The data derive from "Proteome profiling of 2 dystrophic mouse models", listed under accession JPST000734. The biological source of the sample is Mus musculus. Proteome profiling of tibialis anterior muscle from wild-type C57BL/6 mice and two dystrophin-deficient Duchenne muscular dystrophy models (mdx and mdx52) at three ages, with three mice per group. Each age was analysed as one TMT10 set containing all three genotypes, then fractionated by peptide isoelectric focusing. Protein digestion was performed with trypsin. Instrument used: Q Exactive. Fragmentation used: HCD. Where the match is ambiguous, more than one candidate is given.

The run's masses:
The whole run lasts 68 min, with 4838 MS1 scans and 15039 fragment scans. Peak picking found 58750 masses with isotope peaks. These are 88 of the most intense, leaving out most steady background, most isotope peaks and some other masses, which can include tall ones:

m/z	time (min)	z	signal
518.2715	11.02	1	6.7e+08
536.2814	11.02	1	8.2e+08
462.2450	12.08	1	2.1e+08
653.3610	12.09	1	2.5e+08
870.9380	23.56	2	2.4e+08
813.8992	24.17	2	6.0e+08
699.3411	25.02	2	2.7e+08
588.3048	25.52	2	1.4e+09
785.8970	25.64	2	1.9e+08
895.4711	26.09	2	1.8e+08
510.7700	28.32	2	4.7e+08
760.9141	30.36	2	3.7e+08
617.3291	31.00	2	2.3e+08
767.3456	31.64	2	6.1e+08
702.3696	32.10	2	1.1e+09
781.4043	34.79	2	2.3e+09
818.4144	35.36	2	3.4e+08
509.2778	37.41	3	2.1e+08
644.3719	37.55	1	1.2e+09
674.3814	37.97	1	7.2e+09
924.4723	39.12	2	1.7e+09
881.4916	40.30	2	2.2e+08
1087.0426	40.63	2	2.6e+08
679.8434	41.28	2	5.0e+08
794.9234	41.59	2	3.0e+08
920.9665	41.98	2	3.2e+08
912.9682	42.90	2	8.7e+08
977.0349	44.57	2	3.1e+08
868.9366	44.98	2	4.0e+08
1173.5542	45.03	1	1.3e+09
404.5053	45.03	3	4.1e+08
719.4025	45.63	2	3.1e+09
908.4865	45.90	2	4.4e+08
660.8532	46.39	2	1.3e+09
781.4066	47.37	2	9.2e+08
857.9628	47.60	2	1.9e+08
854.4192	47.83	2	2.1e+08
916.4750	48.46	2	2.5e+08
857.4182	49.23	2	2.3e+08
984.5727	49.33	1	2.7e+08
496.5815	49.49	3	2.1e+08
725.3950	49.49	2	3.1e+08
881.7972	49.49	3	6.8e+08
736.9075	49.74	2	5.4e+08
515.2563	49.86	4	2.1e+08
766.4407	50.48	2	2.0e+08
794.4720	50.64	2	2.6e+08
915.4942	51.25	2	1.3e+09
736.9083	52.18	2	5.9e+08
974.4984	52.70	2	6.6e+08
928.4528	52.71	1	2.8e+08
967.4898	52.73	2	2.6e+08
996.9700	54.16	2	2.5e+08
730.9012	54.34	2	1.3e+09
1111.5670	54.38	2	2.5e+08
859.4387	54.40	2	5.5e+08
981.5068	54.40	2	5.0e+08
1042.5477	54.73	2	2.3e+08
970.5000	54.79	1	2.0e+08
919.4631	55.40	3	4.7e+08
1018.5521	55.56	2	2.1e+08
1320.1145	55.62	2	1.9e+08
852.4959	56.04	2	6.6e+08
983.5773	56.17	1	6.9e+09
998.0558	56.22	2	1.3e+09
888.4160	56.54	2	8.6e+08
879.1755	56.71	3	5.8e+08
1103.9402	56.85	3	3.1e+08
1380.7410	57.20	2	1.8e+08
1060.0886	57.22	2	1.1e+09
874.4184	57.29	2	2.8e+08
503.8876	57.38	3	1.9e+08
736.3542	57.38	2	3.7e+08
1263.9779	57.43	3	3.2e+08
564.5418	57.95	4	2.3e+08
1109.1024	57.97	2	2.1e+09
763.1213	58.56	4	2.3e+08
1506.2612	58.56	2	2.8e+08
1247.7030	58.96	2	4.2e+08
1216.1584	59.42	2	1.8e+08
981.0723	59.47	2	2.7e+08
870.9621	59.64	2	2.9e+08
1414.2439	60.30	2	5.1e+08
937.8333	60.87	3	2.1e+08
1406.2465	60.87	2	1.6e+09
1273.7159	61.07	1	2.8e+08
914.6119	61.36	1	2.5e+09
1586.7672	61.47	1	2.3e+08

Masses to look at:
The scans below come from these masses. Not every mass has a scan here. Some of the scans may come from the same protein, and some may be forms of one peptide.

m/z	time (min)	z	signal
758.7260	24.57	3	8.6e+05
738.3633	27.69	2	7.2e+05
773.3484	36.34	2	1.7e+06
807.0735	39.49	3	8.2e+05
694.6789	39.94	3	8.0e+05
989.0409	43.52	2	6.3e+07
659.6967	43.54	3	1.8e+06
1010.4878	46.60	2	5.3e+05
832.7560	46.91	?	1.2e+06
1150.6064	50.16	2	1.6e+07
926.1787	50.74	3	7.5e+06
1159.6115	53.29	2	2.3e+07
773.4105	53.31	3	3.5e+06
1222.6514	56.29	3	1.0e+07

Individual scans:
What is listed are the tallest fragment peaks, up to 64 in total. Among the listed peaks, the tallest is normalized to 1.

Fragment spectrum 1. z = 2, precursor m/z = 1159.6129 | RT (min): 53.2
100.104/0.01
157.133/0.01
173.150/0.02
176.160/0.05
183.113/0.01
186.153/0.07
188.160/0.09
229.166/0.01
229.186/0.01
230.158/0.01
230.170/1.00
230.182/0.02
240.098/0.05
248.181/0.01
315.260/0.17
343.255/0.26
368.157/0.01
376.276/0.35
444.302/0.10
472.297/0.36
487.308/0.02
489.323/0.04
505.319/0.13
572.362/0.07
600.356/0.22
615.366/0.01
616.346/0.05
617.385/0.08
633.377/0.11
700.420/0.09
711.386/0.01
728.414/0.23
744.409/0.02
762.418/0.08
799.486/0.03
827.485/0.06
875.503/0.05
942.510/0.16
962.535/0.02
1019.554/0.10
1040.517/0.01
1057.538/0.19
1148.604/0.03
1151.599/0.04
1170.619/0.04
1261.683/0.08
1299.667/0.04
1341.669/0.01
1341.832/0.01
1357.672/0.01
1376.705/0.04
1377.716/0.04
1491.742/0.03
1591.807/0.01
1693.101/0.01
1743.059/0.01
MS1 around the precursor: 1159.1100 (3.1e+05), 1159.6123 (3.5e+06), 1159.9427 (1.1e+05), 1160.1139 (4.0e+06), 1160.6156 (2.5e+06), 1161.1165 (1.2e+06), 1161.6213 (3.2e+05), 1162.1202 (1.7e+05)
Ions assigned:
ion	m/z
y1+ +K(+229.16)	376.276
y2+ +E	505.319
y3+ +Q	633.377
y4+ +E	762.418
y5+ +L	875.503
y6+ +S	962.535
y7+ +G	1019.554
y8+ +E	1148.604
y9+ +L	1261.683
y10+ +D	1376.705
y11+ +D	1491.742
b1+ +(+229.16)-L	343.255
b2+ +E	472.297
b3+ +Q	600.356
b4+ +Q	728.414
b5+ +V	827.485
b6+ +D	942.510
b7+ +D	1057.538
b8+ +L	1170.619
b9+ +E	1299.667
y2-H2O+	487.308
y3-H2O+	615.366
y3-NH3+	616.346
y4-H2O+	744.409
b4-NH3+	711.386
b7-NH3+	1040.517
a1+	315.260
a2+	444.302
a3+	572.362
a4+	700.420
a5+	799.486
intact tag	230.170
y10+ isotope	1377.716
Likeliest peptide: (+229.16)-LEQQVDDLEGSLEQEK(+229.16), 99%

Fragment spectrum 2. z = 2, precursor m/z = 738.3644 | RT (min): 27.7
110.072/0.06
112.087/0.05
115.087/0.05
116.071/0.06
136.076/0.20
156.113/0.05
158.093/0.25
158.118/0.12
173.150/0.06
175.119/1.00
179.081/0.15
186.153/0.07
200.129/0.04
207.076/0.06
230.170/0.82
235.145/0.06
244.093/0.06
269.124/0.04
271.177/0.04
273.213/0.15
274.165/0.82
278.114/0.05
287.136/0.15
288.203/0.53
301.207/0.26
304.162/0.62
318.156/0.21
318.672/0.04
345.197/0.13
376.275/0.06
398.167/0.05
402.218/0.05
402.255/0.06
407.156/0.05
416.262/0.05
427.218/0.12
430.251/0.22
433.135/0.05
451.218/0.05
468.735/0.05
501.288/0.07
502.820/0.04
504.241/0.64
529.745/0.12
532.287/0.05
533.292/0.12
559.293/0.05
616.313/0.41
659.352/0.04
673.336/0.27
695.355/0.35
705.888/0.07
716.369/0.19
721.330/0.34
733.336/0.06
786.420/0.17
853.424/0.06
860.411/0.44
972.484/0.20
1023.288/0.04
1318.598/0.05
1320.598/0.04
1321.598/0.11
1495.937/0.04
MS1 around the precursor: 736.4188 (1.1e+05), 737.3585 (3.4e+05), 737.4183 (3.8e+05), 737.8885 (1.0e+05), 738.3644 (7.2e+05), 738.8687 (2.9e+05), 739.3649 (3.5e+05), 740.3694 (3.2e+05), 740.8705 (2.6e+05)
Ions assigned:
ion	m/z
y1+ +R	175.119
y2+ +E	304.162
y4+ +AE	504.241
y8+	860.411
b1+ +(+229.16)-A	301.207
b2+ +E	430.251
b3+ +A	501.288
b4+ +D	616.313
b5+ +G	673.336
b6+ +L	786.420
b8+ +AD	972.484
y1-NH3+	158.093
y2-NH3+	287.136
a1+	273.213
a2+	402.255
internal-ADG	244.093
R-NH3 immonium	112.087
intact tag	230.170
Likeliest peptide: (+229.16)-AEADGLADAEER, 99%

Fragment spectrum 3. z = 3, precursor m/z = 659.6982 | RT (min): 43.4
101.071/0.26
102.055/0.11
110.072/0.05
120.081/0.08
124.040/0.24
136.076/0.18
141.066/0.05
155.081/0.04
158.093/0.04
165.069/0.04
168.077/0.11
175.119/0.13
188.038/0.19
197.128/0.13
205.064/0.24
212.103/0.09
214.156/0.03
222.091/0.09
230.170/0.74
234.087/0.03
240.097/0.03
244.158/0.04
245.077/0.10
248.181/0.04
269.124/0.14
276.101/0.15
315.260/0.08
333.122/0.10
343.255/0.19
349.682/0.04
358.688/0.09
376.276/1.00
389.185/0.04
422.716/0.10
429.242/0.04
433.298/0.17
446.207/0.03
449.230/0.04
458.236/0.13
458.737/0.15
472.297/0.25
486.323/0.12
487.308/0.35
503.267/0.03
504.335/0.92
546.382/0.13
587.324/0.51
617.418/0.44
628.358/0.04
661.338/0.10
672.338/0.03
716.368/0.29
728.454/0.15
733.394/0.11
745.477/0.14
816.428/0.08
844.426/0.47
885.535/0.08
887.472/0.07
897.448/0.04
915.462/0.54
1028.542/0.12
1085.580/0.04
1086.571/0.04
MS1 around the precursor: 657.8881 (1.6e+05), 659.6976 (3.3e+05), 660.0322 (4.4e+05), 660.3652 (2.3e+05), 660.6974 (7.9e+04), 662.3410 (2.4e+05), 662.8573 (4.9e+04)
Ions assigned:
ion	m/z
y1+ +K(+229.16)	376.276
y2+ +Q	504.335
y3+ +L	617.418
y4+ +Q	745.477
b1+ +(+229.16)-I	343.255
b2+ +E	472.297
b3+ +D	587.324
b4+ +E	716.368
b5+ +Q	844.426
b6+ +A	915.462
b7+ +L	1028.542
y2-H2O+	486.323
y2-NH3+	487.308
y2-NH3++	244.158
y4-NH3+	728.454
y6-CH4SO+	885.535
b6-H2O+	897.448
a1+	315.260
a5+	816.428
a6+	887.472
internal-GM(+15.99)	205.064
internal-ED	245.077
internal-M(+15.99)Q	276.101
internal-GM(+15.99)Q	333.122
internal-M(+15.99)QL	389.185
internal-LGM(+15.99)Q	446.207
Q immonium	101.071
E immonium	102.055
intact tag	230.170
Likeliest peptide: (+229.16)-IEDEQALGM(+15.99)QLQK(+229.16), 99%

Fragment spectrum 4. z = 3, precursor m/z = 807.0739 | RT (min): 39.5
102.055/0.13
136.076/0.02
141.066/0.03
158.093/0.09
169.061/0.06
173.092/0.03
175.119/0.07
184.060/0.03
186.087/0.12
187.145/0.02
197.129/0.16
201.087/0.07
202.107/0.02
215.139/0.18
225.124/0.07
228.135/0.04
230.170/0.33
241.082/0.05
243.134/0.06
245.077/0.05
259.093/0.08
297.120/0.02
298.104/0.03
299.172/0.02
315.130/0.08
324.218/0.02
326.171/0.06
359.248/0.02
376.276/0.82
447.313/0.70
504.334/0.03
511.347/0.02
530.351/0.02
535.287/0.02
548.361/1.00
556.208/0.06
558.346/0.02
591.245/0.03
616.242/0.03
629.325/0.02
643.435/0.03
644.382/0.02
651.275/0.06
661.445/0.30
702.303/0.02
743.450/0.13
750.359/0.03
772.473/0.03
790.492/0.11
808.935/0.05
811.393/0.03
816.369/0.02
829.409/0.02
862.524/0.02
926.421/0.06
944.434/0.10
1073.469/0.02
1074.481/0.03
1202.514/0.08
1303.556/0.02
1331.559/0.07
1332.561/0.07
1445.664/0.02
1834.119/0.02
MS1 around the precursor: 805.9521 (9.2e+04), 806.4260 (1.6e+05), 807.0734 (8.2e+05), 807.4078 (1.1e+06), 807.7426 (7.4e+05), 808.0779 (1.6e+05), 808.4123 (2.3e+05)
Ions assigned:
ion	m/z
y1+ +K(+229.16)	376.276
y2+ +A	447.313
y3+ +T	548.361
y4+ +L	661.445
y5+ +E	790.492
b2+ +EL	243.134
b5+ +TER	629.325
b7+ +AE	829.409
b8+ +D	944.434
b9+ +E	1073.469
b10+ +E	1202.514
b11+ +E	1331.559
y1-NH3+	359.248
y3-H2O+	530.351
y4-H2O+	643.435
y5-H2O+	772.473
b2-H2O+	225.124
b3-H2O+	326.171
b7-H2O+	811.393
b8-H2O+	926.421
a1+	102.055
a2+	215.139
internal-NA-CO	158.093
internal-TA	173.092
internal-NA	186.087
internal-AE	201.087
internal-IN	228.135
internal-EE-H2O	241.082
internal-ED	245.077
internal-EE	259.093
internal-NAE-H2O	297.120
internal-INA	299.172
internal-NAE	315.130
intact tag	230.170
b9+ isotope	1074.481
b11+ isotope	1332.561
Likeliest peptide: ELTERAEDEEEINAELTAK(+229.16), 99%

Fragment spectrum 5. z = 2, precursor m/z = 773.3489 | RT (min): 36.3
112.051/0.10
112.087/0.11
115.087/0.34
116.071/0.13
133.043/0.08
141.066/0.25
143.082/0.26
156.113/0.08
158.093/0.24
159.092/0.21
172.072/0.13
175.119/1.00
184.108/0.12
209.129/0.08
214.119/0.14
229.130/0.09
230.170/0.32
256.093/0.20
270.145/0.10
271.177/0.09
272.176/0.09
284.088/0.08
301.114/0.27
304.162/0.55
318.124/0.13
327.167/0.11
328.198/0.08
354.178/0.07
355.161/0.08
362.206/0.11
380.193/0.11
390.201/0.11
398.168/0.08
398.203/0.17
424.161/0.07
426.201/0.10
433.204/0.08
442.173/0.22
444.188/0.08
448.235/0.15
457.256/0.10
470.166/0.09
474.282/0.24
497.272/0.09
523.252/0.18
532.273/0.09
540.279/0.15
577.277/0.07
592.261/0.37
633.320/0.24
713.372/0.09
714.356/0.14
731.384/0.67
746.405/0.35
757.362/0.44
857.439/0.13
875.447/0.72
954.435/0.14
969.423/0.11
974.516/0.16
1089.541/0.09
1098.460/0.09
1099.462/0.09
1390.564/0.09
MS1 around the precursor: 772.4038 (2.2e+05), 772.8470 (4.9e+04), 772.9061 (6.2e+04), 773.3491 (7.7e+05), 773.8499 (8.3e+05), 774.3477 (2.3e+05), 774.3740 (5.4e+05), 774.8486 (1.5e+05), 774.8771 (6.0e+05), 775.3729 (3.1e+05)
Ions assigned:
ion	m/z
y1+ +R	175.119
y3+ +IC(+57.02)	448.235
y4+ +E	577.277
y7+ +FTE	954.435
b1+ +(+229.16)-C(+57.02)	390.201
b3+ +SD	592.261
b6+ +FTE	969.423
b7+ +E	1098.460
y1-NH3+	158.093
y2-NH3+	318.124
a1+	362.206
R-NH3 immonium	112.087
C(cam) immonium	133.043
intact tag	230.170
b7+ isotope	1099.462
Likeliest peptide: (+229.16)-C(+57.02)SDFTEEIC(+57.02)R, 99%

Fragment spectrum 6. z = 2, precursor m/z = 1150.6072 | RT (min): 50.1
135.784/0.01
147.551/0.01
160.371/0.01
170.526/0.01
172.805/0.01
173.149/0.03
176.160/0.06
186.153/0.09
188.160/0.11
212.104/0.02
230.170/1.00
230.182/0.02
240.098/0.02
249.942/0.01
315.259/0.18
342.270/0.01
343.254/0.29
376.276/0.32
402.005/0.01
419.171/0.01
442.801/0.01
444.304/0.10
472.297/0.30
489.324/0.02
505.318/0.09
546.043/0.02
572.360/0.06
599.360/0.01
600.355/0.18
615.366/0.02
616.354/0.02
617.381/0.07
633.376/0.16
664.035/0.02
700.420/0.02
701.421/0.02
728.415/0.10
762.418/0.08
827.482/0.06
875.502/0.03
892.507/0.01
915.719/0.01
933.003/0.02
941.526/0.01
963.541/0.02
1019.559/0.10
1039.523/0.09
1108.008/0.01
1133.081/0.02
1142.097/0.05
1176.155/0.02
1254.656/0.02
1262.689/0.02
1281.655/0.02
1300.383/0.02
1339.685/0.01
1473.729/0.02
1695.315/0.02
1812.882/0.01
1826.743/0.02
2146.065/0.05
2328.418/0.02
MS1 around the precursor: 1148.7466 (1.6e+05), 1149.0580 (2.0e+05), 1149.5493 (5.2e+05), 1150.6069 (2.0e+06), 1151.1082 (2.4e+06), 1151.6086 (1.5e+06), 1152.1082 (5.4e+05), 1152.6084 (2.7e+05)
Ions assigned:
ion	m/z
y1+ +K(+229.16)	376.276
y2+ +E	505.318
y3+ +Q	633.376
y4+ +E	762.418
y5+ +L	875.502
y7+ +GS	1019.559
y11+	1473.729
b1+ +(+229.16)-L	343.254
b2+ +E	472.297
b3+ +Q	600.355
b4+ +Q	728.415
b5+ +V	827.482
b7+ +D(-18.01)D	1039.523
b9+ +LE	1281.655
y3-H2O+	615.366
y3-NH3+	616.354
a1+	315.259
a2+	444.304
a3+	572.360
a4+	700.420
precursor-NH3++	1142.097
intact tag	230.170
Likeliest peptide: (+229.16)-LEQQVD(-18.01)DLEGSLEQEK(+229.16), 50%; else (+229.16)-LEQQVDD(-18.01)LEGSLEQEK(+229.16), 40%

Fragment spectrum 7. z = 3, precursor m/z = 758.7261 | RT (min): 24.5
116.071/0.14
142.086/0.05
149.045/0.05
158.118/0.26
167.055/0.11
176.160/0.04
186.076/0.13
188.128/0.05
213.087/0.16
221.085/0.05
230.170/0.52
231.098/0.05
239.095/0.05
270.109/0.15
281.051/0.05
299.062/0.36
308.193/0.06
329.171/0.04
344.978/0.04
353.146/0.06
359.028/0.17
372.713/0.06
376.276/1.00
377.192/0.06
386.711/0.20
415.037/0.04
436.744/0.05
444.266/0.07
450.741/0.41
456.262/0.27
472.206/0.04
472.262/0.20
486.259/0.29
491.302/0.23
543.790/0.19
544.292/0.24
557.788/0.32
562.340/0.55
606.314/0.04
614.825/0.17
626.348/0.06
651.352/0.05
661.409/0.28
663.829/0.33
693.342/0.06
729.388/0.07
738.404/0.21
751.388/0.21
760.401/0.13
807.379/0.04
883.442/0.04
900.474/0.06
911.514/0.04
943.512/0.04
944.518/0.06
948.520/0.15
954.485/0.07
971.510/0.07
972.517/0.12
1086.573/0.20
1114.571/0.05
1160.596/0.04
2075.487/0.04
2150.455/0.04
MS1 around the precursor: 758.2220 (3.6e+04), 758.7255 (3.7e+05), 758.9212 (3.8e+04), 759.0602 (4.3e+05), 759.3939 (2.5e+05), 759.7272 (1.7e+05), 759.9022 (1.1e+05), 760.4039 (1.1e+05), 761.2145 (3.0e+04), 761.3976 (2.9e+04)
Ions assigned:
ion	m/z
y1+ +K(+229.16)	376.276
y2+ +D	491.302
y3+ +A	562.340
y4+ +V	661.409
y7+ +GTE	948.520
y9+ +PD	1160.596
b4++	386.711
b5+ +Q	900.474
b5++	450.741
b6+ +A	971.510
b6++	486.259
b7+ +E(+14.02)	1114.571
b7++	557.788
b8++ +P	606.314
b9++ +D	663.829
b12++ +GTE	807.379
b3-NH3+	626.348
b5-NH3+	883.442
b6-NH3+	954.485
a6+	943.512
a7+	1086.573
internal-PD	213.087
internal-TE	231.098
internal-PDG	270.109
internal-EQAE(+14.02)	472.206
intact tag	230.170
Likeliest peptide: (+229.16)-QREEQAE(+14.02)PDGTEVADK(+229.16), 90%

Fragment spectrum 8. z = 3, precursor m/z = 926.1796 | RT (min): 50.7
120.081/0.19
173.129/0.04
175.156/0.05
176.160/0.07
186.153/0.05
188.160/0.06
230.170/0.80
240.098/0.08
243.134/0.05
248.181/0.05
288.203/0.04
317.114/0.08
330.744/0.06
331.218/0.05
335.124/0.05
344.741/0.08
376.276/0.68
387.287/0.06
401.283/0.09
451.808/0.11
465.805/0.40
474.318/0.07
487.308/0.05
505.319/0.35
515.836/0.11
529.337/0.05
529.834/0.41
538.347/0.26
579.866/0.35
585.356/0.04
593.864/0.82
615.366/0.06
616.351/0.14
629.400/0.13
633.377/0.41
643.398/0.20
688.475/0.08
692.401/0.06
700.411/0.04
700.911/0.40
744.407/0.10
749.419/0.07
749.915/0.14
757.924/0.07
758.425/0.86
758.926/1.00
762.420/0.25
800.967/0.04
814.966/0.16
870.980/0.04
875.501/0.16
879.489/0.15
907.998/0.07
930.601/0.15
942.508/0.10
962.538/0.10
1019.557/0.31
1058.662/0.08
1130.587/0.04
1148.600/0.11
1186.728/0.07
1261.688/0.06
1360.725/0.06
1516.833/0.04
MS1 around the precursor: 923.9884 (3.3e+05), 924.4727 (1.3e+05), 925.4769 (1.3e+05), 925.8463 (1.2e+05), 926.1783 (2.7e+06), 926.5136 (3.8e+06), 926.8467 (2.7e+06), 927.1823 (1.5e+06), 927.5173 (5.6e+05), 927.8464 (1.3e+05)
Compared with scan 1, this peptide measures about 458.31 Da heavier. Shared peaks include scan 1's y2+, y3+, y4+, y5+, y6+, y7+, y8+ and y9+. Shifted by that mass: scan 1's b2+ to 930.601 (b4+ here), b3+ to 1058.662 (b5+ here), b4+ to 1186.728 (b6+ here).
Ions assigned:
ion	m/z
y1+ +K(+229.16)	376.276
y2+ +E	505.319
y3+ +Q	633.377
y4+ +E	762.420
y5+ +L	875.501
y6+ +S	962.538
y7+ +G	1019.557
y8+ +E	1148.600
y9+ +L	1261.688
b1+ +(+229.16)-T	331.218
b2+ +K(+229.16)	688.475
b2++	344.741
b3++ +L	401.283
b4+ +E	930.601
b4++	465.805
b5+ +Q	1058.662
b5++	529.834
b6+ +Q	1186.728
b6++	593.864
b7++ +V	643.398
b8++ +D	700.911
b9++ +D	758.425
b10++ +L	814.966
b11++ +E	879.489
b12++ +G	907.998
y2-H2O+	487.308
y3-H2O+	615.366
y3-NH3+	616.351
y4-H2O+	744.407
y8-H2O+	1130.587
b6-NH3++	585.356
b8-NH3++	692.401
b9-H2O++	749.419
b9-NH3++	749.915
b11-NH3++	870.980
b13-H2O++	942.508
internal-LE	243.134
intact tag	230.170
b9++ isotope	758.926
Likeliest peptide: (+229.16)-TK(+229.16)LEQQVDDLEGSLEQEK(+229.16), 99%

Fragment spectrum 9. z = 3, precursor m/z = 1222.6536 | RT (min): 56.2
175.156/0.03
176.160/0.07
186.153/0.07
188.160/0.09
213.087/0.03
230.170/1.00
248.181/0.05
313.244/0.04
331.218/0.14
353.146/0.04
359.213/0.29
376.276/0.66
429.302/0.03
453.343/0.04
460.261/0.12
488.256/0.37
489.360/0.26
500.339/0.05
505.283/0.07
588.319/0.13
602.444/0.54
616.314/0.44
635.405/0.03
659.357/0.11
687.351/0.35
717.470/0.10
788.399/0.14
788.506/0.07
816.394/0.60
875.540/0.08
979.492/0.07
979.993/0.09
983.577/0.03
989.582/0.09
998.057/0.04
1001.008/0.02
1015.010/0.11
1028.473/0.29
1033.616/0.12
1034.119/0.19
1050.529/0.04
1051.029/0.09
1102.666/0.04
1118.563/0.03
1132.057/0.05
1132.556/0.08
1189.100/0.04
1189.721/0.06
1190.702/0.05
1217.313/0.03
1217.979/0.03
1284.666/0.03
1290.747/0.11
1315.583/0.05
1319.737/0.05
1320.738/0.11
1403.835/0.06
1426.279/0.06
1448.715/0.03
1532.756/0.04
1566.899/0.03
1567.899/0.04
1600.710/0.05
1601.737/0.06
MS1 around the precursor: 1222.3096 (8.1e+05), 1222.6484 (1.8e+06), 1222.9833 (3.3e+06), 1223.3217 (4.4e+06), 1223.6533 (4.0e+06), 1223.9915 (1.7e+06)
Ions assigned:
ion	m/z
y1+ +K(+229.16)	376.276
y2+ +L	489.360
y3+ +L	602.444
y4+ +D	717.470
y5+ +A	788.506
y6+ +S	875.540
y7+ +N	989.582
y8+ +L	1102.666
y10+ +TS	1290.747
y11+ +L	1403.835
y12+ +Y	1566.899
y15++ +K(+229.16)AA	1033.616
y21++	1319.737
b1+ +(+229.16)-E	359.213
b2+ +E	488.256
b3+ +Q	616.314
b4+ +A	687.351
b5+ +E	816.394
b7+ +PD	1028.473
b10+ +GTE	1315.583
b13+ +VAD	1600.710
b14++ +K(+229.16)	979.492
b15++ +A	1015.010
b16++ +A	1050.529
b17++ +Y	1132.057
b25++	1532.756
a1+	331.218
a2+	460.261
a3+	588.319
a4+	659.357
a5+	788.399
internal-PD	213.087
internal-K(+229.16)A	429.302
internal-K(+229.16)AA	500.339
intact tag	230.170
b14++ isotope	979.993
y15++ isotope	1034.119
b17++ isotope	1132.556
y12+ isotope	1567.899
Likeliest peptide: (+229.16)-EEQAEPDGTEVADK(+229.16)AAYLTSLNSADLLK(+229.16), 99%

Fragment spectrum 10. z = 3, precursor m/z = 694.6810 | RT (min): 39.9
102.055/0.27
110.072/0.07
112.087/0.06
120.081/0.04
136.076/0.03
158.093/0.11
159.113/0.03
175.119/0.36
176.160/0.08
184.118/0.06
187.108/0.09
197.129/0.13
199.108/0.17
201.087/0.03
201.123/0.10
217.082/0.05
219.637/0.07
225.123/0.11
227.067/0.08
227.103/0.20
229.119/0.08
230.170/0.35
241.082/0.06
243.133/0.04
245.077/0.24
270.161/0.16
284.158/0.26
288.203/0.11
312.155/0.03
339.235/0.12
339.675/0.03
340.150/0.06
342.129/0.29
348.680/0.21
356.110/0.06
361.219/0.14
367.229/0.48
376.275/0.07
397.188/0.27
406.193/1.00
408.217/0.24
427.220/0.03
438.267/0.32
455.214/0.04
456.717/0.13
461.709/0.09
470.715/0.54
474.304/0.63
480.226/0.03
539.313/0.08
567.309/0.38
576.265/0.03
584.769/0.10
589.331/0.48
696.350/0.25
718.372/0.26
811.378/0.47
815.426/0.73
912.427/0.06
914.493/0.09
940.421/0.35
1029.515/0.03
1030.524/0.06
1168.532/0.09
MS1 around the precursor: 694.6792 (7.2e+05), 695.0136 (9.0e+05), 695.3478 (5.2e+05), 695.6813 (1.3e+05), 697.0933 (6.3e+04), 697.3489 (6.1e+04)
Ions assigned:
ion	m/z
y1+ +R	175.119
y3+ +SV	361.219
y4+ +I	474.304
y5+ +D	589.331
y6+ +E	718.372
y7+ +P	815.426
y7++	408.217
y8+ +V	914.493
y9+ +D	1029.515
b1+ +(+229.16)-H	367.229
b1++	184.118
b2+ +A	438.267
b2++	219.637
b3+ +E	567.309
b3++	284.158
b4+ +E	696.350
b4++	348.680
b5+ +D	811.378
b5++	406.193
b6+ +E	940.421
b6++	470.715
b8+ +LD	1168.532
b8++	584.769
y1-NH3+	158.093
b4-H2O++	339.675
b5-H2O++	397.188
b6-H2O++	461.709
a1+	339.235
a3+	539.313
a6+	912.427
internal-SV-CO	159.113
internal-SV	187.108
internal-VP	197.129
internal-PE-CO	199.108
internal-AE	201.087
internal-IS	201.123
internal-ED-CO	217.082
internal-EL-H2O	225.123
internal-ED-H2O	227.067
internal-PE	227.103
internal-LD	229.119
internal-EL	243.133
internal-ED	245.077
internal-DVP	312.155
internal-PED	342.129
internal-PEDI	455.214
E immonium	102.055
H immonium	110.072
R-NH3 immonium	112.087
intact tag	230.170
Likeliest peptide: (+229.16)-HAEEDELDVPEDISVR, 99%

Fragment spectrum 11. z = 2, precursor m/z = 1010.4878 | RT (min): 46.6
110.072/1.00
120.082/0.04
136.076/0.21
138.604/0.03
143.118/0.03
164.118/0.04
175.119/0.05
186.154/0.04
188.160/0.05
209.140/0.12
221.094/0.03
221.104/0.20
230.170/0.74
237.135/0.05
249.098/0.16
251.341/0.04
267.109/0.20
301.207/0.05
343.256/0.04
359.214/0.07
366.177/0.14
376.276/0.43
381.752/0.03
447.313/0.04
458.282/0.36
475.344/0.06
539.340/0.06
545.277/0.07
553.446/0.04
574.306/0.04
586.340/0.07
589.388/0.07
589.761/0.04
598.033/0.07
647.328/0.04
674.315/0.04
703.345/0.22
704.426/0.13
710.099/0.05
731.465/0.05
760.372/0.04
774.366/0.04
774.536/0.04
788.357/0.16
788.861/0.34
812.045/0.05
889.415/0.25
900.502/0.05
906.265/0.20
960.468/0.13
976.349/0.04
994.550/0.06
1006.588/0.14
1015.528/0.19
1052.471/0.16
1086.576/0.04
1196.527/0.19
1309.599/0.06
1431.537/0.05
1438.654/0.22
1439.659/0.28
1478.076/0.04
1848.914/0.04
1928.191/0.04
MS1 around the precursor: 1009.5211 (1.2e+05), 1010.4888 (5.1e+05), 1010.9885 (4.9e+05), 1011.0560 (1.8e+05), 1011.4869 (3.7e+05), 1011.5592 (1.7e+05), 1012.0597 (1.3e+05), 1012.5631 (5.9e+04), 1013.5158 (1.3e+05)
Ions assigned:
ion	m/z
y14++	774.366
b1+ +(+229.16)-E	359.214
b3+ +NT	574.306
b4+ +E	703.345
b5+ +G	760.372
b6+ +E	889.415
b7+ +Y	1052.471
b9+ +SG	1196.527
b10+ +I	1309.599
b11+ +E	1438.654
b12++ +H	788.357
internal-EHV	366.177
H immonium	110.072
Y immonium	136.076
intact tag	230.170
b11+ isotope	1439.659
Likeliest peptide: (+229.16)-ENTEGEYSGIEHVIVD, 99%

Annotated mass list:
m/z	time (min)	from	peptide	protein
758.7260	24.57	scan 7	(+229.16)-QREEQAE(+14.02)PDGTEVADK(+229.16)	Myh4 (or a close relative)
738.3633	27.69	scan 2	(+229.16)-AEADGLADAEER	Myh4
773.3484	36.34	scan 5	(+229.16)-C(+57.02)SDFTEEIC(+57.02)R	Idh3a
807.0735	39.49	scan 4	ELTERAEDEEEINAELTAK(+229.16)	Myh4
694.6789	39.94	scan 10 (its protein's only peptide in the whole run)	(+229.16)-HAEEDELDVPEDISVR	Fndc1 (rests on one peptide)
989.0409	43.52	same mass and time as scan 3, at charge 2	(+229.16)-IEDEQALGM(+15.99)QLQK(+229.16)	Myh4 (or a close relative)
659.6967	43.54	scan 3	(+229.16)-IEDEQALGM(+15.99)QLQK(+229.16)	Myh4 (or a close relative)
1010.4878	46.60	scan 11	(+229.16)-ENTEGEYSGIEHVIVD	Idh3a
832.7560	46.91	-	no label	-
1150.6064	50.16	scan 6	(+229.16)-LEQQVD(-18.01)DLEGSLEQEK(+229.16) (site uncertain)	Myh4 (or a close relative)
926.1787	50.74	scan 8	(+229.16)-TK(+229.16)LEQQVDDLEGSLEQEK(+229.16)	Myh4 (or a close relative)
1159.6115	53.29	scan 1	(+229.16)-LEQQVDDLEGSLEQEK(+229.16)	Myh4 (or a close relative)
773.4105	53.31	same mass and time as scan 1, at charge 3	(+229.16)-LEQQVDDLEGSLEQEK(+229.16)	Myh4 (or a close relative)
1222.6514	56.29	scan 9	(+229.16)-EEQAEPDGTEVADK(+229.16)AAYLTSLNSADLLK(+229.16)	Myh4

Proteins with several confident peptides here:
- Scans 1, 2, 3, 4, 6, 7, 8 and 9: 7 peptides of Myosin-4 (Myh4, Q5SX39). These scans cover residues 371-400, 897-908, 925-943, 1029-1046 and 1098-1110 of its 1939 residues. 4 of the peptides could also come from a close relative.
- Scans 5 and 11: 2 peptides of Isocitrate dehydrogenase [NAD] subunit alpha, mitochondrial (Idh3a, Q9D6R2). These scans cover residues 147-162 and 351-360 of its 366 residues.